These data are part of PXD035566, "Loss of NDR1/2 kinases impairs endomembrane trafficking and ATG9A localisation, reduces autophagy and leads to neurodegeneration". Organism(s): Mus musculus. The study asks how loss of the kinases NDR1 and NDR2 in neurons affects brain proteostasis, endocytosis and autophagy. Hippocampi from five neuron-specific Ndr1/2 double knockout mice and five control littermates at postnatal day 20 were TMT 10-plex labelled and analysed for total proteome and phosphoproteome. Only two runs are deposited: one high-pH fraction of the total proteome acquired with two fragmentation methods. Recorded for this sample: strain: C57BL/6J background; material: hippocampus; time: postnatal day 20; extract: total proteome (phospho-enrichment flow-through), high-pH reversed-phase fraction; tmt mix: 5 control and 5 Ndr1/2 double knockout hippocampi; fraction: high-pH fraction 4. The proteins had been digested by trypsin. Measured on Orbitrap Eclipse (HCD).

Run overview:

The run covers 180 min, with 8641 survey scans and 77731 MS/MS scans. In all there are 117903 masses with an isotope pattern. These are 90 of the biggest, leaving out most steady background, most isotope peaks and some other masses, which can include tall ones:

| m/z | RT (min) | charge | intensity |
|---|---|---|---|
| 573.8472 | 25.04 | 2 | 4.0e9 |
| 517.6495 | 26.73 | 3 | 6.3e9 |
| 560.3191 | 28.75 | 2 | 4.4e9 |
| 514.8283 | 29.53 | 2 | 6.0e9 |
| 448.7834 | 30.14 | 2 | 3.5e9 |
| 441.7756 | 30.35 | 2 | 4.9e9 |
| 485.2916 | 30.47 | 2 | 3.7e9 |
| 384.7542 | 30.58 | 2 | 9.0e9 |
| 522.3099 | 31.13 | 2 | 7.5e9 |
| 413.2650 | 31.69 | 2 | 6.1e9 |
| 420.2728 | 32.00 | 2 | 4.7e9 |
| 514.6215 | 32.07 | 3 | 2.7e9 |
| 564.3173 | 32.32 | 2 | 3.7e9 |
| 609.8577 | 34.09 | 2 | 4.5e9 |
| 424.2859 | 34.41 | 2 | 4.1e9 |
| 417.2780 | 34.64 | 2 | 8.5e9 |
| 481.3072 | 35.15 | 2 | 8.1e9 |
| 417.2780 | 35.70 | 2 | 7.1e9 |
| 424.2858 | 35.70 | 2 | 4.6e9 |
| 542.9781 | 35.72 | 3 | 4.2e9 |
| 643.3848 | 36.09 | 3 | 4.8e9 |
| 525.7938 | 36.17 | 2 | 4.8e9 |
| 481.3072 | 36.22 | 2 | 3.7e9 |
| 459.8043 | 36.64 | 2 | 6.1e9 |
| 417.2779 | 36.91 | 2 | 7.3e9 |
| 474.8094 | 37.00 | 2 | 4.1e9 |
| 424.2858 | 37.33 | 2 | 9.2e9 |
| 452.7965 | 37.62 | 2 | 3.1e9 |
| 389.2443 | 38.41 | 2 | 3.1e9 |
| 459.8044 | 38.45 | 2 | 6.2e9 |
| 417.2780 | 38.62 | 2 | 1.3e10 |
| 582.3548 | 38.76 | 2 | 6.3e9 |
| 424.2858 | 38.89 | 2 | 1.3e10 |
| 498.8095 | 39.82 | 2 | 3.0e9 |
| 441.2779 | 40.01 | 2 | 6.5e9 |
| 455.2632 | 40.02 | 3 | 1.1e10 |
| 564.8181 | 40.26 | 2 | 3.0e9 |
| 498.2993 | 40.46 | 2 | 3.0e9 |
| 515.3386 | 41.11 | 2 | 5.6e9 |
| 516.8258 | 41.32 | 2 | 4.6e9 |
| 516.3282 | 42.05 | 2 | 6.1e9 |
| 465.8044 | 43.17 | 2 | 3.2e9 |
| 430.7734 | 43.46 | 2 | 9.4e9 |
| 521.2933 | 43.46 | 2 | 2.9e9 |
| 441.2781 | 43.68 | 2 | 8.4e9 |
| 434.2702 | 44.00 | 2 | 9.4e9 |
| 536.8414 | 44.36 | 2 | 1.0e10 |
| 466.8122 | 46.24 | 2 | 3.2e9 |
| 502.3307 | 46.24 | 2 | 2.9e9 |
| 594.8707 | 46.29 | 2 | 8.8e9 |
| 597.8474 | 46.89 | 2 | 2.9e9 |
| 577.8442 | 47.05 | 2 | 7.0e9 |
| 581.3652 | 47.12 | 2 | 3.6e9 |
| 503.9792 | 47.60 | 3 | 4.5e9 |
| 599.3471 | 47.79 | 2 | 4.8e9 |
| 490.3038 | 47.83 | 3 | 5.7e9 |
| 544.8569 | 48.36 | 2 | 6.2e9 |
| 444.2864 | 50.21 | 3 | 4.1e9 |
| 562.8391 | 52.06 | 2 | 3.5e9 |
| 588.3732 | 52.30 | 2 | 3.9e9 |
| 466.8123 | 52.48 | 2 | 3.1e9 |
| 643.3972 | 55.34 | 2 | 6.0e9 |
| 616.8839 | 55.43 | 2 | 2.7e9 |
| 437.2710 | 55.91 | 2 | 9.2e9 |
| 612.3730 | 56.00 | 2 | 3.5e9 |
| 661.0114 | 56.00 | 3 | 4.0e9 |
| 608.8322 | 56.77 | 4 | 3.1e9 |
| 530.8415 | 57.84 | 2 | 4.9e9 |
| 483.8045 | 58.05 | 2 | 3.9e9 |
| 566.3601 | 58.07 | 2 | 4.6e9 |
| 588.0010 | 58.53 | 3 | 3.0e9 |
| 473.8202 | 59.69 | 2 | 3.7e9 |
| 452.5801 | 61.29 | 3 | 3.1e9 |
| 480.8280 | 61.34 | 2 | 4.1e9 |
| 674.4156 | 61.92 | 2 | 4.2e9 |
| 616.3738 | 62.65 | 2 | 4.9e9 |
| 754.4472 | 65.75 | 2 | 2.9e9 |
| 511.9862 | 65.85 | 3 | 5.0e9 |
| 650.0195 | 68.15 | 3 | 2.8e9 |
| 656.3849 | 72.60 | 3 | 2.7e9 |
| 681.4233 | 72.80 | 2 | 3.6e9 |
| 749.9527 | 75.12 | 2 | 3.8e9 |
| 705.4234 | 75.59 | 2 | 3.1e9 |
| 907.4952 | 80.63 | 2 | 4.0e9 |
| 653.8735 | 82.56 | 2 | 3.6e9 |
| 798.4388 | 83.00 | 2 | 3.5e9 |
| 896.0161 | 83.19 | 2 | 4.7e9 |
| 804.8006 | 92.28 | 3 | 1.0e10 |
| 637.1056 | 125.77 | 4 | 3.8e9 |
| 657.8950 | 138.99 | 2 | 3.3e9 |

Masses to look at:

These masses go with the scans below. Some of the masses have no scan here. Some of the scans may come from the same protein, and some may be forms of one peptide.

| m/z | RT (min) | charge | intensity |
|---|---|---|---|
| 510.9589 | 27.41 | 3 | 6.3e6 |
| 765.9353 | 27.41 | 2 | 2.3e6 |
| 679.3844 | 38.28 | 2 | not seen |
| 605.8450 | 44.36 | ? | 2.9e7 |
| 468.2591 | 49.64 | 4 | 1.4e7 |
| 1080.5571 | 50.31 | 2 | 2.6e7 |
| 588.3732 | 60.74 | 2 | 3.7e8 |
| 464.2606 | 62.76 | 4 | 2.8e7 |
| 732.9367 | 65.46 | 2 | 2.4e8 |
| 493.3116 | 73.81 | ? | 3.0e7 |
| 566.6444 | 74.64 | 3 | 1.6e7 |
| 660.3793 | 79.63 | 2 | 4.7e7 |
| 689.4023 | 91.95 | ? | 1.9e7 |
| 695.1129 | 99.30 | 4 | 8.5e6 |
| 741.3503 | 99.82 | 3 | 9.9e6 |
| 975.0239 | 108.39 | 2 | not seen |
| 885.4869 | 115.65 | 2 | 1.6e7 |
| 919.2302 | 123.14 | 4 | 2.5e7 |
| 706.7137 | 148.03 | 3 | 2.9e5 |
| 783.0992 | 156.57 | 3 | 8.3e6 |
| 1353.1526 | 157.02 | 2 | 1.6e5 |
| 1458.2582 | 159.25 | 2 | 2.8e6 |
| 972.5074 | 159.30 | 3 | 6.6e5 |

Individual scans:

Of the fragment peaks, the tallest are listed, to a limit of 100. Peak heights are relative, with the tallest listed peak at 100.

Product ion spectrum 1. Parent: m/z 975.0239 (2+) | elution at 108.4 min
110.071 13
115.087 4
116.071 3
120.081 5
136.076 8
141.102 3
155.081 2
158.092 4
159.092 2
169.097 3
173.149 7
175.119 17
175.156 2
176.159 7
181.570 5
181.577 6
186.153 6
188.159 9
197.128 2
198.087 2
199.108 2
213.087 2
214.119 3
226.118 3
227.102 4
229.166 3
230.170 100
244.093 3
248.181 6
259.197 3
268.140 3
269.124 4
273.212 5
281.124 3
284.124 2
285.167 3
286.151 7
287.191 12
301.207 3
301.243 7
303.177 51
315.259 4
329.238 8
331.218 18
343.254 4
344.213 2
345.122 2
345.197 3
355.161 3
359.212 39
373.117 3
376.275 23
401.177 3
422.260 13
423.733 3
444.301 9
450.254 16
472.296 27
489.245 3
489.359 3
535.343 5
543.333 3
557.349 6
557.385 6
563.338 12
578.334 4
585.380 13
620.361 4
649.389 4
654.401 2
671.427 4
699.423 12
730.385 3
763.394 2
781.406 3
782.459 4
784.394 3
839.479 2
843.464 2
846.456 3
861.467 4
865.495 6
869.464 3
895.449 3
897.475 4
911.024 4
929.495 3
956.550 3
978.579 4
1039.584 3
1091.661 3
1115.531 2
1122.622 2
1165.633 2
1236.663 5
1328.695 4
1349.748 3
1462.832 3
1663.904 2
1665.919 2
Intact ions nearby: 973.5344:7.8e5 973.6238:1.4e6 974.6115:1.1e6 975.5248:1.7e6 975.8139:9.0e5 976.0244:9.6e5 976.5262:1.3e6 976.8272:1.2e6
Ions assigned: y1 +R 175.119; y2 +Q 303.177; y6 730.385; y7 +L 843.464; y8 +L 956.550; b1 +(tmt)-E 359.212; b2 +L 472.296; b3 +I 585.380; b4 +N 699.423; b5 +M(ox) 846.456; y1-NH3 158.092; y2-H2O 285.167; y2-NH3 286.151; y3-NH3 401.177; y9-CH4SO 1039.584; b5-CH4SO 782.459; b6-CH4SO 929.495; a1 331.218; a2 444.301; a3 557.385; a4 671.427; cleaved tag 230.170
Top candidate: (tmt)-ELINM(ox)M(ox)LLVNVDQR (firm)
From: Serine/threonine-protein kinase DCLK1 (Dclk1, Q9JLM8)

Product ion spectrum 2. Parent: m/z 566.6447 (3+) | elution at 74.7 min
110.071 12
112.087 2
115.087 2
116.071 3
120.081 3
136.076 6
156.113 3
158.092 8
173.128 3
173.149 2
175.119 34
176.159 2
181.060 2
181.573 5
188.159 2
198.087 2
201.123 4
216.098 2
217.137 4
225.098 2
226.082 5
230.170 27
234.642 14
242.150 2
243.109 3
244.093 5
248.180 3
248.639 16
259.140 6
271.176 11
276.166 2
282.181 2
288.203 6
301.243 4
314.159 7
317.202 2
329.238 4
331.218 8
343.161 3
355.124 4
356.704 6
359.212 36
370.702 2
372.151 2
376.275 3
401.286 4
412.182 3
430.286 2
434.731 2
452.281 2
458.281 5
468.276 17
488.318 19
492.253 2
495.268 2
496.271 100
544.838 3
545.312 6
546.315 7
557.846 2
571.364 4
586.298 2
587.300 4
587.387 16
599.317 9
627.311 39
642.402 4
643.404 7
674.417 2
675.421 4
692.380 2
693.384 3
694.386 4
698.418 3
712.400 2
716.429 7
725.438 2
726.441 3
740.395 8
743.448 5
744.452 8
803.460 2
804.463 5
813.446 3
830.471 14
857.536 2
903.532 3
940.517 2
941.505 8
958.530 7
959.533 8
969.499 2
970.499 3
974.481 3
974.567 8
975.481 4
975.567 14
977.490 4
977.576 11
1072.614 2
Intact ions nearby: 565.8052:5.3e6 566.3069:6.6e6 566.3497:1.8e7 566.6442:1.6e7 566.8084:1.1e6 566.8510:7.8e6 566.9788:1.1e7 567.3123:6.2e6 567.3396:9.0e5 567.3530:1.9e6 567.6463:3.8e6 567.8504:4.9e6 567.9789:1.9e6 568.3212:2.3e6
Ions assigned: y1 +R 175.119; y2 +L 288.203; y3 +I 401.286; y4 +S 488.318; y5 +V 587.387; y6 +E 716.429; y7 +N 830.471; y8 +Q 958.530; b1 +(tmt)-E 359.212; b2 +H 496.271; b2^2+ 248.639; b3 +M 627.311; b3^2+ 314.159; b4 +I 740.395; b4^2+ 370.702; b5^2+ +Q 434.731; y1-NH3 158.092; y2-NH3 271.176; y6-H2O 698.418; y7-NH3 813.446; y8-H2O 940.517; y8-NH3 941.505; a1 331.218; a2 468.276; a3 599.317; a4 712.400; int(SI-CO) 173.128; int(SI) 201.123; int(NE-CO) 216.098; int(NE-H2O) 226.082; int(IQ) 242.150; int(QN) 243.109; int(NE) 244.093; int(NEV) 343.161; int(QNE) 372.151; imm H 110.071; imm R-NH3 112.087; cleaved tag 230.170; y8 iso1 959.533
Top candidate: (tmt)-EHMIQNEVSILR (firm)
From: Serine/threonine-protein kinase DCLK1 (Dclk1, Q9JLM8)

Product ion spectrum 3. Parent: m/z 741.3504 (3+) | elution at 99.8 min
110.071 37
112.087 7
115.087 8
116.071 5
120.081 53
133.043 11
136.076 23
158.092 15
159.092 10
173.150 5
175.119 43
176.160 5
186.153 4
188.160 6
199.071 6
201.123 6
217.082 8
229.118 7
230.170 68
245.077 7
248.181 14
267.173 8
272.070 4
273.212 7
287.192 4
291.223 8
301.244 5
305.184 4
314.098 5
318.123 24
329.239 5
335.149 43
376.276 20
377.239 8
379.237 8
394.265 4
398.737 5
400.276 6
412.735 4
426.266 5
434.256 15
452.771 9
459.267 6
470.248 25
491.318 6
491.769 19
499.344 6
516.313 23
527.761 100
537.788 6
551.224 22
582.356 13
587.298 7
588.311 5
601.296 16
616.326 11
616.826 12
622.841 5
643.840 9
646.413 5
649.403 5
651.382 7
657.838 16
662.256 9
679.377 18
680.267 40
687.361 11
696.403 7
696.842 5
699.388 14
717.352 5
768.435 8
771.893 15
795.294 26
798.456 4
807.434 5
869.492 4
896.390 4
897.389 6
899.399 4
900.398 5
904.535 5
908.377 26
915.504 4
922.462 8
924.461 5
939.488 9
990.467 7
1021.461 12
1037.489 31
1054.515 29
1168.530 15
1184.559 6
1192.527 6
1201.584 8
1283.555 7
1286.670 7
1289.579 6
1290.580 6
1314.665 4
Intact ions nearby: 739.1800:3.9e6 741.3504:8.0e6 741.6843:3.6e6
Ions assigned: y1 +R 175.119; y2 +C(cam) 335.149; y4 +SE 551.224; y5 +E 680.267; y6 +D 795.294; y7 +L 908.377; y8 +L 1021.461; y9 +F 1168.530; y10 +D 1283.555; b1 +(tmt)-F 377.239; b2^2+ +R 267.173; b3 +Y 696.403; b4^2+ +Q 412.735; b5 +D 939.488; b5^2+ 470.248; b6 +D 1054.515; b6^2+ 527.761; b7 +F 1201.584; b7^2+ 601.296; b8 +L 1314.665; b8^2+ 657.838; b10^2+ +LD 771.893; y1-NH3 158.092; y2-NH3 318.123; y5-H2O 662.256; b2-NH3 516.313; b3-NH3 679.377; b4-NH3 807.434; b5-NH3 922.462; b6-NH3 1037.489; b7-NH3 1184.559; a8 1286.670; int(ES-H2O) 199.071; int(LD-CO) 201.123; int(ES) 217.082; int(LD) 229.118; int(DE) 245.077; imm R-NH3 112.087; imm F 120.081; imm C(cam) 133.043; imm Y 136.076; cleaved tag 230.170
Top candidate: (tmt)-FRYQDDFLLDESEC(cam)R (firm)
From: Serine/threonine-protein kinase DCLK1 (Dclk1, Q9JLM8)

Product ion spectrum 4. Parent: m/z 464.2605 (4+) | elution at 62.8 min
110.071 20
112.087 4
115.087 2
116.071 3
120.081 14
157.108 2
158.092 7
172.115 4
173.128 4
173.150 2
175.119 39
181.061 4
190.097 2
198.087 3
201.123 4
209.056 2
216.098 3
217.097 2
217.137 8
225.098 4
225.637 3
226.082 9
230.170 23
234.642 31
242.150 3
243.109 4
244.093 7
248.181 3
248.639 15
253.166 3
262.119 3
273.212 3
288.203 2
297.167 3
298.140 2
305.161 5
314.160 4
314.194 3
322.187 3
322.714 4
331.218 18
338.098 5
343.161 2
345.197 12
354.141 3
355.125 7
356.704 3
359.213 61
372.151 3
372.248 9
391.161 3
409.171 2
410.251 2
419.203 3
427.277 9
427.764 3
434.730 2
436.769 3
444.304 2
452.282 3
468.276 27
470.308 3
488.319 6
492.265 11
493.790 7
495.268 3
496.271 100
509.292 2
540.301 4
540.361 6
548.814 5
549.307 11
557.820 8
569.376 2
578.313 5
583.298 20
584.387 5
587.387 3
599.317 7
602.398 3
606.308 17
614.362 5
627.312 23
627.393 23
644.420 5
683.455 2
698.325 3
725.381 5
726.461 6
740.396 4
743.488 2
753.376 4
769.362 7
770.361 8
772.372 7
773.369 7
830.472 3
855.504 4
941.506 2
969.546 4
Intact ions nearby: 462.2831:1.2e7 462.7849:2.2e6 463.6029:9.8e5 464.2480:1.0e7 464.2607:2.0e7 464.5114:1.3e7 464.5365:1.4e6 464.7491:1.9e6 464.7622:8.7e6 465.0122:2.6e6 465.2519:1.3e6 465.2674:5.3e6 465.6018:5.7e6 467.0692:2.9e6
Against scan 2, the neutral mass is about 156.10 Da heavier. The peaks in common include scan 2's b1, b2, b2^2+, b3, b3^2+, b4, b5^2+ and y1. Moved by the same mass: that scan's y2 to 444.304 (y3 here), y4 to 644.420 (y5 here), y5 to 743.488 (y6 here).
Ions assigned: y1 +R 175.119; y2 +R 331.218; y3 +L 444.304; y5 +SI 644.420; y5^2+ 322.714; y6 +V 743.488; y6^2+ 372.248; y7^2+ +E 436.769; y8^2+ +N 493.790; y9^2+ +Q 557.820; y10^2+ +I 614.362; b1 +(tmt)-E 359.213; b2 +H 496.271; b2^2+ 248.639; b3 +M 627.312; b3^2+ 314.160; b4 +I 740.396; b5^2+ +Q 434.730; y1-H2O 157.108; y1-NH3 158.092; y2-NH3 314.194; y3-NH3 427.277; y4-NH3 540.361; y5-NH3 627.393; y6-NH3 726.461; y7-NH3 855.504; y7-H2O^2+ 427.764; y8-NH3 969.546; y9-H2O^2+ 548.814; y9-NH3^2+ 549.307; a2 468.276; a3 599.317; int(SI-CO) 173.128; int(SI) 201.123; int(NE-CO) 216.098; int(NE-H2O) 226.082; int(IQ) 242.150; int(QN) 243.109; int(NE) 244.093; int(NEV) 343.161; int(QNE-H2O) 354.141; int(QNE) 372.151; int(SILR) 470.308; imm H 110.071; imm R-NH3 112.087; cleaved tag 230.170
Top candidate: (tmt)-EHMIQNEVSILRR (firm)
From: Serine/threonine-protein kinase DCLK1 (Dclk1, Q9JLM8)

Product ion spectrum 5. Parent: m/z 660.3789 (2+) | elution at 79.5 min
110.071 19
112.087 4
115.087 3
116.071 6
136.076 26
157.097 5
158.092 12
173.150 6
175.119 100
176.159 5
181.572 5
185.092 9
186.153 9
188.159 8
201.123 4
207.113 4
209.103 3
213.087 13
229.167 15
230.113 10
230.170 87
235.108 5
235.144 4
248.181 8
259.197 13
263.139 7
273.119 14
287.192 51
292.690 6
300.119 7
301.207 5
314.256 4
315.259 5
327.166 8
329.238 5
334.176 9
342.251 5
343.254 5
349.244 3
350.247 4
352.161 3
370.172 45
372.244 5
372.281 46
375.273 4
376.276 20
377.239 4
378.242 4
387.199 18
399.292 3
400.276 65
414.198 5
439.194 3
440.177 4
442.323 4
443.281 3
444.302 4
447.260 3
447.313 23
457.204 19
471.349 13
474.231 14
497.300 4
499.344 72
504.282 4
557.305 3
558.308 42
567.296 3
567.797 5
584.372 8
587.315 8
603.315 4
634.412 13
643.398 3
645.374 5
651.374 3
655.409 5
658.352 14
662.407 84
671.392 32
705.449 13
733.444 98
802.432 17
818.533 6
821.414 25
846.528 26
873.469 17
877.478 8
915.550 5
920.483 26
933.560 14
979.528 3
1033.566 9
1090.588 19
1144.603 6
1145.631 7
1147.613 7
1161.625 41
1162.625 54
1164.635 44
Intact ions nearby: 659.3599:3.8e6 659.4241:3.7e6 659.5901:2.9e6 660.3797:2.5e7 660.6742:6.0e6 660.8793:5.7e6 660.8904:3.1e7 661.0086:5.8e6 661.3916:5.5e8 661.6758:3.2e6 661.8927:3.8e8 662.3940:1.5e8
Ions assigned: y1 +R 175.119; y3 +PD 387.199; y4 +S 474.231; y5 +I 587.315; y6 +A 658.352; y7 +Y 821.414; y8 +V 920.483; y9 +I 1033.566; b1 +(tmt)-G 287.192; b2 +I 400.276; b3 +V 499.344; b4 +Y 662.407; b5 +A 733.444; b6 +I 846.528; b7 +S 933.560; b9 +PD 1145.631; y1-NH3 158.092; y2-NH3 273.119; y3-NH3 370.172; y4-NH3 457.204; b7-H2O 915.550; a1 259.197; a2 372.281; a3 471.349; a4 634.412; a5 705.449; a6 818.533; parent-H2O^2+ 651.374; int(SP-CO) 157.097; int(SP) 185.092; int(IS) 201.123; int(YA-CO) 207.113; int(PD) 213.087; int(YA) 235.108; int(VY-CO) 235.144; int(VY) 263.139; int(SPD) 300.119; int(VYA) 334.176; int(IVYA) 447.260; imm R-NH3 112.087; imm Y 136.076; cleaved tag 230.170
Top candidate: (tmt)-GIVYAISPDR (firm)
From: Serine/threonine-protein kinase DCLK1 (Dclk1, Q9JLM8)
Probably mixed in: (tmt)-AAADLMAYC(cam)EAHAK(tmt) (3+), giving b2 372.244; y1 376.276; b3 443.281; y2 447.313; b4 558.308; y3 584.372; y4 655.409; b5 671.392; b6 802.432; b7 873.469

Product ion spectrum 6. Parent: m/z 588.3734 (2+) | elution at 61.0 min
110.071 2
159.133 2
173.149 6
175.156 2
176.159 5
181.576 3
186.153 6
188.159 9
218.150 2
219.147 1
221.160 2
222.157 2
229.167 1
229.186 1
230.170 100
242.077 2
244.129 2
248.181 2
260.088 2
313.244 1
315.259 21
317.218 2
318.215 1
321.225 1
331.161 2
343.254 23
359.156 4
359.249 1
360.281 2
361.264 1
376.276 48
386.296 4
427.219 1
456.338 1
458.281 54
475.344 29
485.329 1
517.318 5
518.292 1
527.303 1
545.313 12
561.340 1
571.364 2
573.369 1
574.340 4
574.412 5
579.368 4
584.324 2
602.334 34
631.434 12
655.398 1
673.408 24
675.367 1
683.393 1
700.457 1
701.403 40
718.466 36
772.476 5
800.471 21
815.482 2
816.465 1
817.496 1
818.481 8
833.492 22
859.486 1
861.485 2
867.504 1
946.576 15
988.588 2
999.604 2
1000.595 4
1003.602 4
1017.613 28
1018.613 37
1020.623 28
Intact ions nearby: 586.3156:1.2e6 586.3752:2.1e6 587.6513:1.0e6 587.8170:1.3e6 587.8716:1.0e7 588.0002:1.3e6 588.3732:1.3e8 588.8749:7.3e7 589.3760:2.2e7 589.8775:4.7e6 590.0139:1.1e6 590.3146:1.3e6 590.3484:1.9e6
Ions assigned: y1 +K(tmt) 376.276; y2 +V 475.344; y3 +V 574.412; y4 +G 631.434; y5 +S 718.466; y6 +D 833.492; b1 +(tmt)-L 343.254; b2 +D 458.281; b3 +S 545.313; b4 +G 602.334; b5 +V 701.403; b6 +V 800.471; y1-NH3 359.249; y5-H2O 700.457; y6-H2O 815.482; y6-NH3 816.465; b3-H2O 527.303; b4-H2O 584.324; b5-H2O 683.393; a1 315.259; a3 517.318; a4 574.340; a5 673.408; a6 772.476; parent-H2O^2+ 579.368; int(DSG-H2O) 242.077; int(SGV) 244.129; int(DSG) 260.088; int(DSGV) 359.156; cleaved tag 230.170
Top candidate: (tmt)-LDSGVVK(tmt) (firm)
From: Serine/threonine-protein kinase DCLK1 (Dclk1, Q9JLM8) (or a close relative)

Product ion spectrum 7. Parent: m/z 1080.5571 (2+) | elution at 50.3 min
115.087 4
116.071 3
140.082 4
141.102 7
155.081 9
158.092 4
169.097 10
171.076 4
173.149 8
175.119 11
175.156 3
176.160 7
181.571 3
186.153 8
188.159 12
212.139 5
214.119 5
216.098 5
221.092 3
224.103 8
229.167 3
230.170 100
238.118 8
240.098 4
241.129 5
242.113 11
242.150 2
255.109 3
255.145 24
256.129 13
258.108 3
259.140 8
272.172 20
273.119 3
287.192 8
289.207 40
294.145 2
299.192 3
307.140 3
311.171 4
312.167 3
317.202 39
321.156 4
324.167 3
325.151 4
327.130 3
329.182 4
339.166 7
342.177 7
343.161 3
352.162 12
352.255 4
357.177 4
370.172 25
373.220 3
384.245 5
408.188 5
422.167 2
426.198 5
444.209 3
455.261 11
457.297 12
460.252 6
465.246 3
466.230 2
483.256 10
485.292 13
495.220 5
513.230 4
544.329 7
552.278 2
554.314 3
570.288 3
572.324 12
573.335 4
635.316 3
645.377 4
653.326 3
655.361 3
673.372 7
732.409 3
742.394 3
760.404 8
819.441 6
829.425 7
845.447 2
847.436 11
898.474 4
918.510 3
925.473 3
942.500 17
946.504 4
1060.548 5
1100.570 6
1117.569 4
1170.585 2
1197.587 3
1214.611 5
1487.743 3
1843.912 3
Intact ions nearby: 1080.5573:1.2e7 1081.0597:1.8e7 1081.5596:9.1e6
Ions assigned: y1 +R 175.119; y2 +P 272.172; y3 +T 373.220; y4 +S 460.252; y5 +L 573.335; y8 +GSQ 845.447; y9 +P 942.500; y11 +GT 1100.570; y12 +N 1214.611; y15 +SSV 1487.743; y19 1843.912; b1 +(tmt)-S 317.202; b3 +PA 485.292; b4 +S 572.324; b5 +T 673.372; b6 +S 760.404; b7 +S 847.436; b8 +V 946.504; b9 +N 1060.548; b10 +G 1117.569; y1-NH3 158.092; y2-NH3 255.145; y9-NH3 925.473; y12-NH3 1197.587; b4-H2O 554.314; b5-H2O 655.361; b6-H2O 742.394; b7-H2O 829.425; a1 289.207; a3 457.297; a4 544.329; a5 645.377; a6 732.409; a7 819.441; a8 918.510; int(PGS-H2O) 224.103; int(PAS-H2O) 238.118; int(PGS) 242.113; int(NGT-H2O) 255.109; int(PAS) 256.129; int(NGT) 273.119; int(SQL-H2O) 311.171; int(SQL) 329.182; int(TPGS) 343.161; int(PAST) 357.177; int(NGTP) 370.172; int(PASTS) 444.209; int(PGSQL) 483.256; int(PGSQLS) 570.288; cleaved tag 230.170
Top candidate: (tmt)-SPASTSSVNGTPGSQLSTPR (firm)
From: Serine/threonine-protein kinase DCLK1 (Dclk1, Q9JLM8)

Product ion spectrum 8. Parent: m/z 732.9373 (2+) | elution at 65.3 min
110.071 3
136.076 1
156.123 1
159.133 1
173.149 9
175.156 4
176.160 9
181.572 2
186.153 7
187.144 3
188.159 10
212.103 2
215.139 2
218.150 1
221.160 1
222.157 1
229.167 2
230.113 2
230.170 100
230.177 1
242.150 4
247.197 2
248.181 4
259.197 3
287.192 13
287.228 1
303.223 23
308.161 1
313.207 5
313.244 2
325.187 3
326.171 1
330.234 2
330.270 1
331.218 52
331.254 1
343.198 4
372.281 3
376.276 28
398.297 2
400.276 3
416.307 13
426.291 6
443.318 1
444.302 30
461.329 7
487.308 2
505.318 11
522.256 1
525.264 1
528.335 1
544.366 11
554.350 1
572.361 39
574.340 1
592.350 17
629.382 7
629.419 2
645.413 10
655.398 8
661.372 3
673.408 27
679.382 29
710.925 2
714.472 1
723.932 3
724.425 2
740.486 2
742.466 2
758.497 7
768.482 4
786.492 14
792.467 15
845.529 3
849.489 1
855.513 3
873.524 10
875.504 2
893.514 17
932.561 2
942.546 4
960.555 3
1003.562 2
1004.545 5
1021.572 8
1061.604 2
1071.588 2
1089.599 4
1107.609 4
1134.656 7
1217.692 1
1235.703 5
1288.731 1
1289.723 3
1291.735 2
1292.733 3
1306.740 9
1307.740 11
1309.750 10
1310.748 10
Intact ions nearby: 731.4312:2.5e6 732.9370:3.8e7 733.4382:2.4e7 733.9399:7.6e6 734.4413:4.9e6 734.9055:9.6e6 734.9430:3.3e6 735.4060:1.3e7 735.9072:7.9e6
Ions assigned: y1 +K(tmt) 376.276; y2 +E 505.318; y3 +S 592.350; y4 +S 679.382; y5 +L 792.467; y6 +T 893.514; y7 +Q 1021.572; y8 +L 1134.656; b1 +(tmt)-T 331.218; b2 +L 444.302; b3 +Q 572.361; b4 +T 673.408; b5 +L 786.492; b6 +S 873.524; b7 +S 960.555; b8 +E 1089.599; y2-H2O 487.308; y3-H2O 574.340; y4-H2O 661.372; y6-H2O 875.504; y7-H2O 1003.562; y7-NH3 1004.545; b2-H2O 426.291; b3-H2O 554.350; b4-H2O 655.398; b5-H2O 768.482; b6-H2O 855.513; b7-H2O 942.546; b8-H2O 1071.588; a1 303.223; a2 416.307; a3 544.366; a4 645.413; a5 758.497; a6 845.529; a7 932.561; a8 1061.604; parent-H2O^2+ 723.932; parent-NH3^2+ 724.425; int(TL-CO) 187.144; int(QT-H2O) 212.103; int(TL) 215.139; int(QT) 230.113; int(LQ) 242.150; int(LQT-H2O) 325.187; int(LQT) 343.198; cleaved tag 230.170
Top candidate: (tmt)-TLQTLSSEK(tmt) (firm)
From: Serine/threonine-protein kinase DCLK1 (Dclk1, Q9JLM8)

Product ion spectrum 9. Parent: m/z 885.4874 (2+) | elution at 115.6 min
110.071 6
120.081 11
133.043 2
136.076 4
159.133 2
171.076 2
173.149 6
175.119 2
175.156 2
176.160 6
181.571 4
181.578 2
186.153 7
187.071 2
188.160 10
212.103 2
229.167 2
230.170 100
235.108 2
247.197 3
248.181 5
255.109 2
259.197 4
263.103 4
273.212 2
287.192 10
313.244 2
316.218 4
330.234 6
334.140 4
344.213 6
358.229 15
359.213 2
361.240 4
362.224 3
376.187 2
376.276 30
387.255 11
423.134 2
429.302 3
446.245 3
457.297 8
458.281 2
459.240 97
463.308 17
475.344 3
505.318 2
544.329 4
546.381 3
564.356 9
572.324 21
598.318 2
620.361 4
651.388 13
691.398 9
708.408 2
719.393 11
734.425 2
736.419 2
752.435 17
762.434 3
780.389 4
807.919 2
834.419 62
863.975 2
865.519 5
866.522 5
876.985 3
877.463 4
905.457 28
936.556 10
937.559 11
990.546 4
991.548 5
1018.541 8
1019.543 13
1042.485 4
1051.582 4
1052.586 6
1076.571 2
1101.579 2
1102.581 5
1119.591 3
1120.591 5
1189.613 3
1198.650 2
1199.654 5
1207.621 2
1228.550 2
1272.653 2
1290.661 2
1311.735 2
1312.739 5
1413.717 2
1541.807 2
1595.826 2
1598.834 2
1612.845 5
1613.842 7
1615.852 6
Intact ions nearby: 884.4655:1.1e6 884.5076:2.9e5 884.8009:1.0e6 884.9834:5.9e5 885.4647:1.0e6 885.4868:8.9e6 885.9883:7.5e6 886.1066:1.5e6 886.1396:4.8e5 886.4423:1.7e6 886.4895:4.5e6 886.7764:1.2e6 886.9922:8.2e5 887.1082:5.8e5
Ions assigned: y1 +K(tmt) 376.276; y2 +S 463.308; y3 +T 564.356; y4 +S 651.388; y5 +T 752.435; y6 +I 865.519; y7 +A 936.556; y8 +D 1051.582; y9 +F 1198.650; y10 +L 1311.735; b1 +(tmt)-G 287.192; b2 +G 344.213; b3 +D 459.240; b4 +L 572.324; b5 +F 719.393; b6 +D 834.419; b7 +A 905.457; b8 +I 1018.541; b9 +T 1119.591; y5-H2O 734.425; b9-H2O 1101.579; a1 259.197; a2 316.218; a4 544.329; a5 691.398; a7 877.463; a8 990.546; int(DA) 187.071; int(FD-CO) 235.108; int(FD) 263.103; int(FDA) 334.140; int(DLF) 376.187; imm F 120.081; cleaved tag 230.170; y6 iso1 866.522; y7 iso1 937.559
Top candidate: (tmt)-GGDLFDAITSTSK(tmt) (firm)
From: Serine/threonine-protein kinase DCLK1 (Dclk1, Q9JLM8)

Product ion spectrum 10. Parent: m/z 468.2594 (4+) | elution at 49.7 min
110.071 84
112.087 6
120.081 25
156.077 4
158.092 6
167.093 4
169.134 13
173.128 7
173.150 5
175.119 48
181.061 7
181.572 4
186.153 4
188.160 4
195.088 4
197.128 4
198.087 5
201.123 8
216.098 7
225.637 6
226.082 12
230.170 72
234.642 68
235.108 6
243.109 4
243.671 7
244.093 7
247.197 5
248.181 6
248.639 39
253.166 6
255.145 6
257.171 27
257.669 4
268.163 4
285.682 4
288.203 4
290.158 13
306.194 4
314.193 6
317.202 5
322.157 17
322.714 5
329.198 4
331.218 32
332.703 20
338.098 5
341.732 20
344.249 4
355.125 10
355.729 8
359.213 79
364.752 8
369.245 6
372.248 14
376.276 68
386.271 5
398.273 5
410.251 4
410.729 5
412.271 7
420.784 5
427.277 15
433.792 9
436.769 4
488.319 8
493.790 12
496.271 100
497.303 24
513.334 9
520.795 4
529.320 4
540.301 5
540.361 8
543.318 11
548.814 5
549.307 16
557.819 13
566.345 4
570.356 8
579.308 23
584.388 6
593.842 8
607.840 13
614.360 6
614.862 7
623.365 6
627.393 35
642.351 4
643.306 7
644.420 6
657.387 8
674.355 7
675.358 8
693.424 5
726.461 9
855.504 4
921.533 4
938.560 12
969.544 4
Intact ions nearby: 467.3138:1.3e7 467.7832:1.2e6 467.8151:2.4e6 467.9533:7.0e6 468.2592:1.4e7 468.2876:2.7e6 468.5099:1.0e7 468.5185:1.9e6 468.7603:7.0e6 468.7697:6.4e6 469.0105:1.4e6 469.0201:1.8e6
Relative to scan 4, this peptide measures about 16.00 Da heavier. Shared peaks include scan 4's y2, y5, y5^2+, y6^2+, y7^2+, y8^2+, y9^2+ and y10^2+. Shifted by that mass, divided by the ion's charge: scan 4's b3 to 643.306, b3^2+ to 322.157.
Ions assigned: y1 +R 175.119; y2 +R 331.218; y5 +SIL 644.420; y5^2+ 322.714; y6^2+ +V 372.248; y7^2+ +E 436.769; y8^2+ +N 493.790; y9^2+ +Q 557.819; y10^2+ +I 614.360; b1 +(tmt)-E 359.213; b2 +H 496.271; b2^2+ 248.639; b3 +M(ox) 643.306; b3^2+ 322.157; y1-NH3 158.092; y2-NH3 314.193; y3-NH3 427.277; y4-NH3 540.361; y5-NH3 627.393; y6-NH3 726.461; y7-NH3 855.504; y8-NH3 969.544; y9-H2O^2+ 548.814; y9-NH3^2+ 549.307; b3-CH4SO 579.308; int(SI-CO) 173.128; int(SI) 201.123; int(NE-CO) 216.098; int(NE-H2O) 226.082; int(QN) 243.109; int(NE) 244.093; imm H 110.071; imm R-NH3 112.087; cleaved tag 230.170; y10^2+ iso1 614.862
Top candidate: (tmt)-EHM(ox)IQNEVSILRR (firm)
From: Serine/threonine-protein kinase DCLK1 (Dclk1, Q9JLM8)

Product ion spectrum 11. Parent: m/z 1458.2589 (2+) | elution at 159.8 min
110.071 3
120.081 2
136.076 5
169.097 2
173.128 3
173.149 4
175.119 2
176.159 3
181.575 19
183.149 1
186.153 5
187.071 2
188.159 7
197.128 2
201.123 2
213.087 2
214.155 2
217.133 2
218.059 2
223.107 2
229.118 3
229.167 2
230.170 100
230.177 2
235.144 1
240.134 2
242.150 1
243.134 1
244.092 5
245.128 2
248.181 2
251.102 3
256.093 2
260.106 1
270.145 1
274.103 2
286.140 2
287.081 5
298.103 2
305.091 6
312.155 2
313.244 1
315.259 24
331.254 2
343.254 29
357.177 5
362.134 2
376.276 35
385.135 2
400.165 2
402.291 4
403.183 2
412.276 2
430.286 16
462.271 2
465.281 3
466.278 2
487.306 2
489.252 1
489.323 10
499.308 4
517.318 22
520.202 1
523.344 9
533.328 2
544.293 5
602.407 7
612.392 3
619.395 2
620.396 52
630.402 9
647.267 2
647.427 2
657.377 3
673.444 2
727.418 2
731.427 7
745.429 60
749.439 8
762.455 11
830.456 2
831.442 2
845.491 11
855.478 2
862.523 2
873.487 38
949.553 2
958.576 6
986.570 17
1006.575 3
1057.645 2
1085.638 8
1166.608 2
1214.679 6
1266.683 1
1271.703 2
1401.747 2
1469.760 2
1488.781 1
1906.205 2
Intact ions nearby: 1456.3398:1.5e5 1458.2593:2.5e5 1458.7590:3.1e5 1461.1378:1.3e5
Ions assigned: y1 +K(tmt) 376.276; y2 +F 523.344; y3 +P 620.396; y4 +E 749.439; y5 +I 862.523; y6 +S 949.553; y7 +G 1006.575; y8 +C(cam) 1166.608; b1 +(tmt)-I 343.254; b2 +S 430.286; b3 +S 517.318; b4 +L 630.402; b5 +D 745.429; b6 +Q 873.487; b7 +L 986.570; b8 +V 1085.638; b9 +E 1214.679; b10 +G 1271.703; y4-H2O 731.427; y5-NH3 845.491; b2-H2O 412.276; b3-H2O 499.308; b4-H2O 612.392; b5-H2O 727.418; b6-H2O 855.478; b12-H2O 1469.760; a1 315.259; a2 402.291; a3 489.323; a4 602.407; a7 958.576; a8 1057.645; int(SL-CO) 173.128; int(EG) 187.071; int(SL) 201.123; int(QL-CO) 214.155; int(PF-CO) 217.133; int(C(cam)G) 218.059; int(SY-CO) 223.107; int(LD) 229.118; int(QL) 242.150; int(IE) 243.134; int(DQ) 244.092; int(PF) 245.128; int(SY) 251.102; int(GES-H2O) 256.093; int(VC(cam)) 260.106; int(GES) 274.103; int(VEG) 286.140; int(C(cam)GS-H2O) 287.081; int(C(cam)GS) 305.091; int(LDQ) 357.177; int(SSLD) 403.183; imm F 120.081; imm Y 136.076; cleaved tag 230.170
Top candidate: (tmt)-ISSLDQLVEGESYVC(cam)GSIEPFK(tmt) (firm)
From: Serine/threonine-protein kinase DCLK1 (Dclk1, Q9JLM8)

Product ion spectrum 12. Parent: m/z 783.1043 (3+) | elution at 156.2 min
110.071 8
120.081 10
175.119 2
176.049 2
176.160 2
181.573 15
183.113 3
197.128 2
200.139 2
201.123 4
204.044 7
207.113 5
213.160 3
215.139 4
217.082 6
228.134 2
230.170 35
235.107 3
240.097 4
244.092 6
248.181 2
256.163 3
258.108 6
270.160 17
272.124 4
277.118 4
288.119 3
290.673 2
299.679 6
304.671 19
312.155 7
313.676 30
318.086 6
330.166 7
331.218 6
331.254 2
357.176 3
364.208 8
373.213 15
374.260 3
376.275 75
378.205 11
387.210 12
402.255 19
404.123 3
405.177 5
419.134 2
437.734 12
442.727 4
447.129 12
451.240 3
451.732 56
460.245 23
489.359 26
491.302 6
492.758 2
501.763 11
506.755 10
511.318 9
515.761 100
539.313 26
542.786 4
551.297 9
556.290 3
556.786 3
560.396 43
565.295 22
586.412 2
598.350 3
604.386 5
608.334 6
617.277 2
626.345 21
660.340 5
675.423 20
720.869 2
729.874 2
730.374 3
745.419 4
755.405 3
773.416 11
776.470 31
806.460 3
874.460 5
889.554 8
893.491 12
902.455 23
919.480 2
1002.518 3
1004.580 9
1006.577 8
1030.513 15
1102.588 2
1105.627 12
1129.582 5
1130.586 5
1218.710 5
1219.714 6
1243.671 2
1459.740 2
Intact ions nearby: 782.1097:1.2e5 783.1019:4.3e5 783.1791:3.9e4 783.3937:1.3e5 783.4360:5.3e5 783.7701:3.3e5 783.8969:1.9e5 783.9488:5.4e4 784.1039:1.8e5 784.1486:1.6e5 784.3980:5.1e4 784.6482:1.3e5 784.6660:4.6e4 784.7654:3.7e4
Ions assigned: y1 +K(tmt) 376.275; y2 +I 489.359; y3 +A 560.396; y4 +D 675.423; y5 +T 776.470; y6 +I 889.554; y7 +D 1004.580; y8 +T 1105.627; y9 +L 1218.710; b1 +(tmt)-T 331.218; b2 +A 402.255; b3 +H 539.313; b3^2+ 270.160; b4 +S 626.345; b4^2+ 313.676; b5 +F 773.416; b5^2+ 387.210; b6 +E 902.455; b6^2+ 451.732; b7 +Q 1030.513; b7^2+ 515.761; b8 +V 1129.582; b8^2+ 565.295; b11^2+ +LTD 729.874; b4-H2O 608.334; b4-H2O^2+ 304.671; b5-H2O 755.405; b5-H2O^2+ 378.205; b6-H2O^2+ 442.727; b7-H2O^2+ 506.755; b8-H2O^2+ 556.290; b8-NH3^2+ 556.786; b11-H2O^2+ 720.869; a2 374.260; a3 511.318; a4 598.350; a5 745.419; a6 874.460; a7 1002.518; int(LT-H2O) 197.128; int(QV-CO) 200.139; int(SF-CO) 207.113; int(VL) 213.160; int(LT) 215.139; int(TD) 217.082; int(QV) 228.134; int(SF) 235.107; int(EQ-H2O) 240.097; int(EQ) 258.108; int(FE) 277.118; int(TDA) 288.119; int(LTD-H2O) 312.155; int(LTD) 330.166; int(EQV) 357.176; int(FEQ) 405.177; imm H 110.071; imm F 120.081; cleaved tag 230.170; b11^2+ iso1 730.374; b8 iso1 1130.586; y9 iso1 1219.714
Top candidate: (tmt)-TAHSFEQVLTDITDAIK(tmt) (firm)
From: Serine/threonine-protein kinase DCLK1 (Dclk1, Q9JLM8)

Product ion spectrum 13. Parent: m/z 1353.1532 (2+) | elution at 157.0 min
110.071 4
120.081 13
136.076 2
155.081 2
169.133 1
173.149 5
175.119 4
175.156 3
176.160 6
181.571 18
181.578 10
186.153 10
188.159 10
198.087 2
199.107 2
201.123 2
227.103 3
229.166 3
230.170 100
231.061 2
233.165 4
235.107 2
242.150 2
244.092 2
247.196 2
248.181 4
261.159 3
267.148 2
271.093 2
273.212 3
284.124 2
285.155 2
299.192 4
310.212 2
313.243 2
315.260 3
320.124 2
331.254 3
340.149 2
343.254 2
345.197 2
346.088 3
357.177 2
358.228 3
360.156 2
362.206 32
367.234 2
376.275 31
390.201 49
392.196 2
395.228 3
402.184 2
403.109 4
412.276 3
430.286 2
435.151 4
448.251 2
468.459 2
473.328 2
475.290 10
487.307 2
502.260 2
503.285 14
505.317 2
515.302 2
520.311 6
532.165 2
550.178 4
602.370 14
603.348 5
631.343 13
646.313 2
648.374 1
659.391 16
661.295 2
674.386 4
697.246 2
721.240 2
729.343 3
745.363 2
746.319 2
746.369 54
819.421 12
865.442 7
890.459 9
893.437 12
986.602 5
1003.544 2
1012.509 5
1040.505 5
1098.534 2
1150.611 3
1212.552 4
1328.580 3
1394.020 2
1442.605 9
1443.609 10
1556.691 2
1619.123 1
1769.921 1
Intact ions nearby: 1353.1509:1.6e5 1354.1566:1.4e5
Ions assigned: y1 +K(tmt) 376.275; y2 +E 505.317; y3 +P 602.370; y4 +G 659.391; y5 +C(cam) 819.421; y6 +A 890.459; y7 +I 1003.544; y8 +F 1150.611; b1 +(tmt)-C(cam) 390.201; b2 +L 503.285; b3 +Q 631.343; b4 +D 746.369; b5 +F 893.437; b6 +F 1040.505; b8 +GD 1212.552; b10 +DD 1442.605; y2-H2O 487.307; b4-NH3 729.343; a1 362.206; a2 475.290; a3 603.348; a5 865.442; a6 1012.509; int(GP) 155.081; int(PE-CO) 199.107; int(PE) 227.103; int(DD) 231.061; int(IF-CO) 233.165; int(LQ) 242.150; int(QD) 244.092; int(IF) 261.159; int(GPE) 284.124; int(FGD) 320.124; int(DDD) 346.088; int(LQD) 357.177; int(GDDD) 403.109; int(FGDD) 435.151; imm F 120.081; cleaved tag 230.170; b10 iso1 1443.609
Top candidate: (tmt)-C(cam)LQDFFGDDDIFIAC(cam)GPEK(tmt) (firm)
From: Serine/threonine-protein kinase DCLK1 (Dclk1, Q9JLM8)

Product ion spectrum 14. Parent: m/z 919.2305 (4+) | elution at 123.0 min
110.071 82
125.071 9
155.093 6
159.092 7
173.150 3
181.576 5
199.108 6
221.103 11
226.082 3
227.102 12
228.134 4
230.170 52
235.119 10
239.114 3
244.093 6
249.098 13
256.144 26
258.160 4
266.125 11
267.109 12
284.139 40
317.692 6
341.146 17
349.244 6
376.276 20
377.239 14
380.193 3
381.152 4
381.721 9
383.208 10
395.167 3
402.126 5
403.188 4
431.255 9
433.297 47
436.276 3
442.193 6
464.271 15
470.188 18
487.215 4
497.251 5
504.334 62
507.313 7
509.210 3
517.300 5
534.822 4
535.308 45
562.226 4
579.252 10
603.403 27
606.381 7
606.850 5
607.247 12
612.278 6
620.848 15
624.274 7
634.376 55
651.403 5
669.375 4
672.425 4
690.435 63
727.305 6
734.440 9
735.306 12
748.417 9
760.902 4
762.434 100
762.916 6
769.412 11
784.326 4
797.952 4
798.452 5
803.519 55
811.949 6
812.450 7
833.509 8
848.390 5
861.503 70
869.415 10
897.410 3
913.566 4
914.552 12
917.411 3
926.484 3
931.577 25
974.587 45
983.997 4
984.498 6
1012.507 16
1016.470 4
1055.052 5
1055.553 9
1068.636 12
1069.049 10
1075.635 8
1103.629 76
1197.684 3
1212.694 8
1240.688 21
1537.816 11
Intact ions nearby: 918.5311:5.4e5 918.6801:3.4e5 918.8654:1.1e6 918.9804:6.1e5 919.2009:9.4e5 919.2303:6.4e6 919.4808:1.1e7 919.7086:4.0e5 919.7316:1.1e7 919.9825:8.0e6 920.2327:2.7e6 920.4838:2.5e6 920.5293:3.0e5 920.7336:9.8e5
Ions assigned: y1 +K(tmt) 376.276; y2 +G 433.297; y3 +A 504.334; y4 +V 603.403; y5 +S 690.435; y6 +L 803.519; y7 +Q 931.577; y8 +H 1068.636; y8^2+ 534.822; y9 +E 1197.684; y12 +PEN 1537.816; y12^2+ 769.412; b1 +(tmt)-F 377.239; b2 +S 464.271; b3 +A 535.308; b4 +V 634.376; b5 +Q 762.434; b6 +V 861.503; b7 +L 974.587; b8 +E 1103.629; b9 +H 1240.688; b9^2+ 620.848; b10^2+ +P 669.375; b12^2+ +WV 811.949; b14^2+ +ND 926.484; b15^2+ +D 983.997; b16^2+ +G 1012.507; b17^2+ +L 1069.049; y5-H2O 672.425; y7-H2O 913.566; y7-NH3 914.552; y12-NH3^2+ 760.902; b3-H2O 517.300; a1 349.244; a2 436.276; a3 507.313; a4 606.381; a5 734.440; a6 833.509; a8 1075.635; a9 1212.694; int(PE-CO) 199.108; int(EN-H2O) 226.082; int(PE) 227.102; int(VQ) 228.134; int(HP) 235.119; int(EH-CO) 239.114; int(EN) 244.093; int(EH-H2O) 249.098; int(PW-CO) 256.144; int(HQ) 266.125; int(EH) 267.109; int(PW) 284.139; int(PEN) 341.146; int(LEH) 380.193; int(NEH) 381.152; int(PWV) 383.208; int(EHQ) 395.167; int(NDDG) 402.126; int(PENE) 470.188; int(PWVN) 497.251; int(NEHQ) 509.210; int(PENEH) 607.247; int(PWVND) 612.278; int(PWVNDD) 727.305; int(PENEHQ) 735.306; imm H 110.071; imm W 159.092; cleaved tag 230.170; b12^2+ iso1 812.450; b15^2+ iso1 984.498
Top candidate: (tmt)-FSAVQVLEHPWVNDDGLPENEHQLSVAGK(tmt) (firm)
From: Serine/threonine-protein kinase DCLK1 (Dclk1, Q9JLM8)

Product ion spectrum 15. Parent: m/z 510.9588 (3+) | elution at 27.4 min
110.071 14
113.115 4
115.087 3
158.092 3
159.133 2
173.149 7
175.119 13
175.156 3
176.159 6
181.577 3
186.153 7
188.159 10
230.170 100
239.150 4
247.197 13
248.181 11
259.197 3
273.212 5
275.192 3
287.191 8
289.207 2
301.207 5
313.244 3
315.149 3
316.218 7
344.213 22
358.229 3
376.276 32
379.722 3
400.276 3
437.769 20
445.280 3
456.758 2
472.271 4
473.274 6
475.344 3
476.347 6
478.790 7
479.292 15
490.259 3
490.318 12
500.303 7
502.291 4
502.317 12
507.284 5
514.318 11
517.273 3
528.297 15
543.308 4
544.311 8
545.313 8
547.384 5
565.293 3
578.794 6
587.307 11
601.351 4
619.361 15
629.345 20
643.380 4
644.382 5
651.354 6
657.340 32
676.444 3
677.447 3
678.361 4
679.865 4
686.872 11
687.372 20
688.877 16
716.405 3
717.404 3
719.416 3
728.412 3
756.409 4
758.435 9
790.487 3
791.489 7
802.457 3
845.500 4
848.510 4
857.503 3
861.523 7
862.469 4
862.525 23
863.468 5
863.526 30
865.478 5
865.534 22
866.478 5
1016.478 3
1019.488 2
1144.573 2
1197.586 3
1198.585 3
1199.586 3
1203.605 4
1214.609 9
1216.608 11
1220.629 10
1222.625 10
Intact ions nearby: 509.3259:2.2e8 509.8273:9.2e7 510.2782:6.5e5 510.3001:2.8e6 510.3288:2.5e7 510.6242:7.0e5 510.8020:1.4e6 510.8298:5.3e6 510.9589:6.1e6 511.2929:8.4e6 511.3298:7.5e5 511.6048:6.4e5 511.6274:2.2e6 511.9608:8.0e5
Ions assigned: y1 +K(tmt) 376.276; y2 +N 490.318; y3 +E 619.361; y5^2+ +VR 437.769; y6^2+ +E 502.291; b1 +(tmt)-G 287.191; b2 +G 344.213; b4 +PS 528.297; b5 +E 657.340; b6 +V 756.409; b7^2+ +R 456.758; y3-H2O 601.351; y4-NH3 758.435; y4-NH3^2+ 379.722; y5-NH3 857.503; a1 259.197; a2 316.218; a4 500.303; a5 629.345; a6 728.412; cleaved tag 230.170
Top candidate: (tmt)-GGPSEVRENK(tmt) (firm)
From: Serine/threonine-protein kinase DCLK1 (Dclk1, Q9JLM8)

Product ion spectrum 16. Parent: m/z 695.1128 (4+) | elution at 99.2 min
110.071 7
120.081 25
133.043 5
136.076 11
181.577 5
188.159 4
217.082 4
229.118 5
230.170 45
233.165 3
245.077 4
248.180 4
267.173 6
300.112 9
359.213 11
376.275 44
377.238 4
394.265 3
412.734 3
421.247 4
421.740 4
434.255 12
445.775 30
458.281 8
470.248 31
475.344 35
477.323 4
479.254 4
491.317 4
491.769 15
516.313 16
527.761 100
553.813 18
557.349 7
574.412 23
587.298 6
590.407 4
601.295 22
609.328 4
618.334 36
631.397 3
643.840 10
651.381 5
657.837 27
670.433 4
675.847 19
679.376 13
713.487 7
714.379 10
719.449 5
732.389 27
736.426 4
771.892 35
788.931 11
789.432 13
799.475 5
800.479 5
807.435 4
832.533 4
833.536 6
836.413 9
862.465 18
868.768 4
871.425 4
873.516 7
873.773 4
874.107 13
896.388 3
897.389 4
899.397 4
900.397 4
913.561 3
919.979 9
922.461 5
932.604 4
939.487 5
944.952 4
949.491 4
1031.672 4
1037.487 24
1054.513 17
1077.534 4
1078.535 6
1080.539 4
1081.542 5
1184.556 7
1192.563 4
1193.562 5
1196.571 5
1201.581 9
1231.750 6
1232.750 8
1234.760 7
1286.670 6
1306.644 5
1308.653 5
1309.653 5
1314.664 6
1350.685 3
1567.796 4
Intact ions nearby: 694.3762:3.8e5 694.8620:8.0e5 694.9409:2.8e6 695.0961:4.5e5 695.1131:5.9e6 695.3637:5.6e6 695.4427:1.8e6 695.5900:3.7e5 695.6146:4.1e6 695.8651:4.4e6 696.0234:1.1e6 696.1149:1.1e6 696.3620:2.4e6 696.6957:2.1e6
Against scan 3, this peptide measures about 555.39 Da heavier. Recurring here: scan 3's b5^2+, b6, b6^2+, b7, b7^2+, b8, b8^2+ and b10^2+. Shifted by that mass: scan 3's y6 to 1350.685 (y9 here).
Ions assigned: y1 +K(tmt) 376.275; y2 +V 475.344; y3 +V 574.412; y5^2+ +C(cam)R 445.775; y7^2+ +SE 553.813; y8^2+ +E 618.334; y9 +D 1350.685; y9^2+ 675.847; y10^2+ +L 732.389; y11^2+ +L 788.931; y12^2+ +F 862.465; y13^2+ +D 919.979; b1 +(tmt)-F 377.238; b2^2+ +R 267.173; b4^2+ +YQ 412.734; b5 +D 939.487; b5^2+ 470.248; b6 +D 1054.513; b6^2+ 527.761; b7 +F 1201.581; b7^2+ 601.295; b8 +L 1314.664; b8^2+ 657.837; b9^2+ +L 714.379; b10^2+ +D 771.892; b11^2+ +E 836.413; y4-NH3 713.487; y5-NH3 873.516; y8-H2O^2+ 609.328; b2-NH3 516.313; b3-NH3 679.376; b4-NH3 807.435; b5-NH3 922.461; b6-NH3 1037.487; b7-NH3 1184.556; a8 1286.670; int(ES) 217.082; int(LD) 229.118; int(DE) 245.077; imm F 120.081; imm C(cam) 133.043; imm Y 136.076; cleaved tag 230.170; y11^2+ iso1 789.432
Top candidate: (tmt)-FRYQDDFLLDESEC(cam)RVVK(tmt) (firm)
From: Serine/threonine-protein kinase DCLK1 (Dclk1, Q9JLM8)

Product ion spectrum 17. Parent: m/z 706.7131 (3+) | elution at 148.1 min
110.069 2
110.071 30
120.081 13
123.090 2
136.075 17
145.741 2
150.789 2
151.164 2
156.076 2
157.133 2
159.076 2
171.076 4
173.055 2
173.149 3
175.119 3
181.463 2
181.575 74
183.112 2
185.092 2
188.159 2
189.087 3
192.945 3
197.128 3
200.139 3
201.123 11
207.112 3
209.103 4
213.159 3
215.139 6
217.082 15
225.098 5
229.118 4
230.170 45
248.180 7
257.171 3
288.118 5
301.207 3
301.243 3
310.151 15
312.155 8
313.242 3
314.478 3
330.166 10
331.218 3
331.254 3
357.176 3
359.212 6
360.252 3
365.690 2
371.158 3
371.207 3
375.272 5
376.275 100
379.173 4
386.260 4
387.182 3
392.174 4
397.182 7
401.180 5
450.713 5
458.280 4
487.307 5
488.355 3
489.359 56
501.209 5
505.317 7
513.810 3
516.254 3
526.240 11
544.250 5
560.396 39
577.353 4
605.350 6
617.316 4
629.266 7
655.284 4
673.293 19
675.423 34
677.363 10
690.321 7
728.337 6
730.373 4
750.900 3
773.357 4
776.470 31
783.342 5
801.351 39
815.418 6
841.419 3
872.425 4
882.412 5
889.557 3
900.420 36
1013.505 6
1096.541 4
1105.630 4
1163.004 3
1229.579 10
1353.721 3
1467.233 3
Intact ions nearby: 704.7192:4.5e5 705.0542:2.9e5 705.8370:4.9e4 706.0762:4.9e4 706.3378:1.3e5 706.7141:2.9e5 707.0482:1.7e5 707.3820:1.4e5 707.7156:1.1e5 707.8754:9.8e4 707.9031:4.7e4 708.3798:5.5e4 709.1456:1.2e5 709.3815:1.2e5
Against scan 12, this peptide measures about 229.17 Da lighter. Shared peaks include scan 12's y1, y2, y3, y4, y5, y6 and y8. Shifted by that mass, divided by the ion's charge: scan 12's b4 to 397.182, b5 to 544.250, b6 to 673.293, b7 to 801.351, b7^2+ to 401.180.
Ions assigned: y1 +K(tmt) 376.275; y2 +I 489.359; y3 +A 560.396; y4 +D 675.423; y5 +T 776.470; y6 +I 889.557; y8 +TD 1105.630; b3 +TAH 310.151; b4 +S 397.182; b5 +F 544.250; b6 +E 673.293; b7 +Q 801.351; b7^2+ 401.180; b8 +V 900.420; b8^2+ 450.713; b9 +L 1013.505; b11 +TD 1229.579; b4-H2O 379.173; b5-H2O 526.240; b6-H2O 655.284; b7-H2O 783.342; b7-H2O^2+ 392.174; b8-H2O 882.412; b10-H2O 1096.541; a5 516.254; a7 773.357; a8 872.425; int(TD-CO) 189.087; int(LT-H2O) 197.128; int(DI-CO) 201.123; int(AH) 209.103; int(VL) 213.159; int(LT) 215.139; int(TD) 217.082; int(HS) 225.098; int(DI) 229.118; int(TDA) 288.118; int(LTD-H2O) 312.155; int(LTD) 330.166; int(EQV) 357.176; int(HSFE) 501.209; imm H 110.071; imm F 120.081; cleaved tag 230.170
Top candidate: TAHSFEQVLTDITDAIK(tmt) (firm)
From: Serine/threonine-protein kinase DCLK1 (Dclk1, Q9JLM8)

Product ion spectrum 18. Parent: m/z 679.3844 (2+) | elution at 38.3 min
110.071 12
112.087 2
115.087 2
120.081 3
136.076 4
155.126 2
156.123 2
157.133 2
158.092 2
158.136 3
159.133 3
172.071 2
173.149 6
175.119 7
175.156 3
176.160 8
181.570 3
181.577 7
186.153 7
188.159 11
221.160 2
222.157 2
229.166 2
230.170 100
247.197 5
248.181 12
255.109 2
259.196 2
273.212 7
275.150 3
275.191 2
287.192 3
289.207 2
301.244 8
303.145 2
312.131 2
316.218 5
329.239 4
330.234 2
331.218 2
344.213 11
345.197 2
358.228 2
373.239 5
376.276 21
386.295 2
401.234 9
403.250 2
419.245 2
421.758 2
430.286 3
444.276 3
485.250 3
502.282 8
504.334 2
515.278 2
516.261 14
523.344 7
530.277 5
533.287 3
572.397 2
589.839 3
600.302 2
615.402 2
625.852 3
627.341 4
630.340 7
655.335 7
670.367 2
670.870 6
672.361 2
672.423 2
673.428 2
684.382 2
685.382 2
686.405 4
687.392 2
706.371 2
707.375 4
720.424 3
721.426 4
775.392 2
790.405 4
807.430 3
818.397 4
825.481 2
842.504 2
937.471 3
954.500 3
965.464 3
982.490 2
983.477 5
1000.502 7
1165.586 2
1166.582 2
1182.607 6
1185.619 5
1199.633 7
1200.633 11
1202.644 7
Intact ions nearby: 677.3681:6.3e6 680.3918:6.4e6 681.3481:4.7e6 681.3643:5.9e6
Ions assigned: y1 +K(tmt) 376.276; y2 +F 523.344; y3 +Y 686.405; y4 +R 842.504; y4^2+ 421.758; b1 +(tmt)-N 344.213; b2 +G 401.234; b3 +D 516.261; b4 +R 672.361; b6 +YF 982.490; y4-NH3 825.481; b4-NH3 655.335; b5-NH3 818.397; b6-NH3 965.464; a1 316.218; a2 373.239; a6 954.500; parent-NH3^2+ 670.870; imm R-NH3 112.087; imm F 120.081; imm Y 136.076; cleaved tag 230.170
Top candidate: (tmt)-NGDRYFK(tmt) (firm)
From: Serine/threonine-protein kinase DCLK1 (Dclk1, Q9JLM8) (or a close relative)

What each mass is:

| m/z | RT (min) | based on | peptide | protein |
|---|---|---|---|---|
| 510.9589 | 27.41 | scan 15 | (tmt)-GGPSEVRENK(tmt) | Dclk1 |
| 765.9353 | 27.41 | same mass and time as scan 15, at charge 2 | (tmt)-GGPSEVRENK(tmt) | Dclk1 |
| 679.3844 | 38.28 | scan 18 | (tmt)-NGDRYFK(tmt) | Dclk1 (or a close relative) |
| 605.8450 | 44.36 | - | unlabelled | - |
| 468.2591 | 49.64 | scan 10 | (tmt)-EHM(ox)IQNEVSILRR | Dclk1 |
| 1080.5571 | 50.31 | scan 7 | (tmt)-SPASTSSVNGTPGSQLSTPR | Dclk1 |
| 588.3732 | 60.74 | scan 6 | (tmt)-LDSGVVK(tmt) | Dclk1 (or a close relative) |
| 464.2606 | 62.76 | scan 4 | (tmt)-EHMIQNEVSILRR | Dclk1 |
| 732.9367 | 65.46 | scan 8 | (tmt)-TLQTLSSEK(tmt) | Dclk1 |
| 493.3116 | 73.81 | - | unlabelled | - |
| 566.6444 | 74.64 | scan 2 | (tmt)-EHMIQNEVSILR | Dclk1 |
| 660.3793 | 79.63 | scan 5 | (tmt)-GIVYAISPDR | Dclk1 |
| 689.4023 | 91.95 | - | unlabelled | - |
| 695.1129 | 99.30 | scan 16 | (tmt)-FRYQDDFLLDESEC(cam)RVVK(tmt) | Dclk1 |
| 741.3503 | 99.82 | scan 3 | (tmt)-FRYQDDFLLDESEC(cam)R | Dclk1 |
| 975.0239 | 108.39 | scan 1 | (tmt)-ELINM(ox)M(ox)LLVNVDQR | Dclk1 |
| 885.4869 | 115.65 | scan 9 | (tmt)-GGDLFDAITSTSK(tmt) | Dclk1 |
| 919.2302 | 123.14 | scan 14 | (tmt)-FSAVQVLEHPWVNDDGLPENEHQLSVAGK(tmt) | Dclk1 |
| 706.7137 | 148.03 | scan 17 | TAHSFEQVLTDITDAIK(tmt) | Dclk1 |
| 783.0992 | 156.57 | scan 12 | (tmt)-TAHSFEQVLTDITDAIK(tmt) | Dclk1 |
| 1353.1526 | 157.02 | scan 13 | (tmt)-C(cam)LQDFFGDDDIFIAC(cam)GPEK(tmt) | Dclk1 |
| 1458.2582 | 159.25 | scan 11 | (tmt)-ISSLDQLVEGESYVC(cam)GSIEPFK(tmt) | Dclk1 |
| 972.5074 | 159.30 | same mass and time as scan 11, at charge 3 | (tmt)-ISSLDQLVEGESYVC(cam)GSIEPFK(tmt) | Dclk1 |

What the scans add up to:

- Scans 1, 2, 3, 4, 5, 6, 7, 8, 9, 10, 11, 12, 13, 14, 15, 16, 17 and 18: 16 peptides of Serine/threonine-protein kinase DCLK1 (Dclk1, Q9JLM8). These scans cover residues 46-54, 64-80, 117-138, 171-180, 209-232, 244-280, 307-326, 446-458, 486-498 and 638-680 of its 756 residues. 2 of the peptides could also come from a close relative.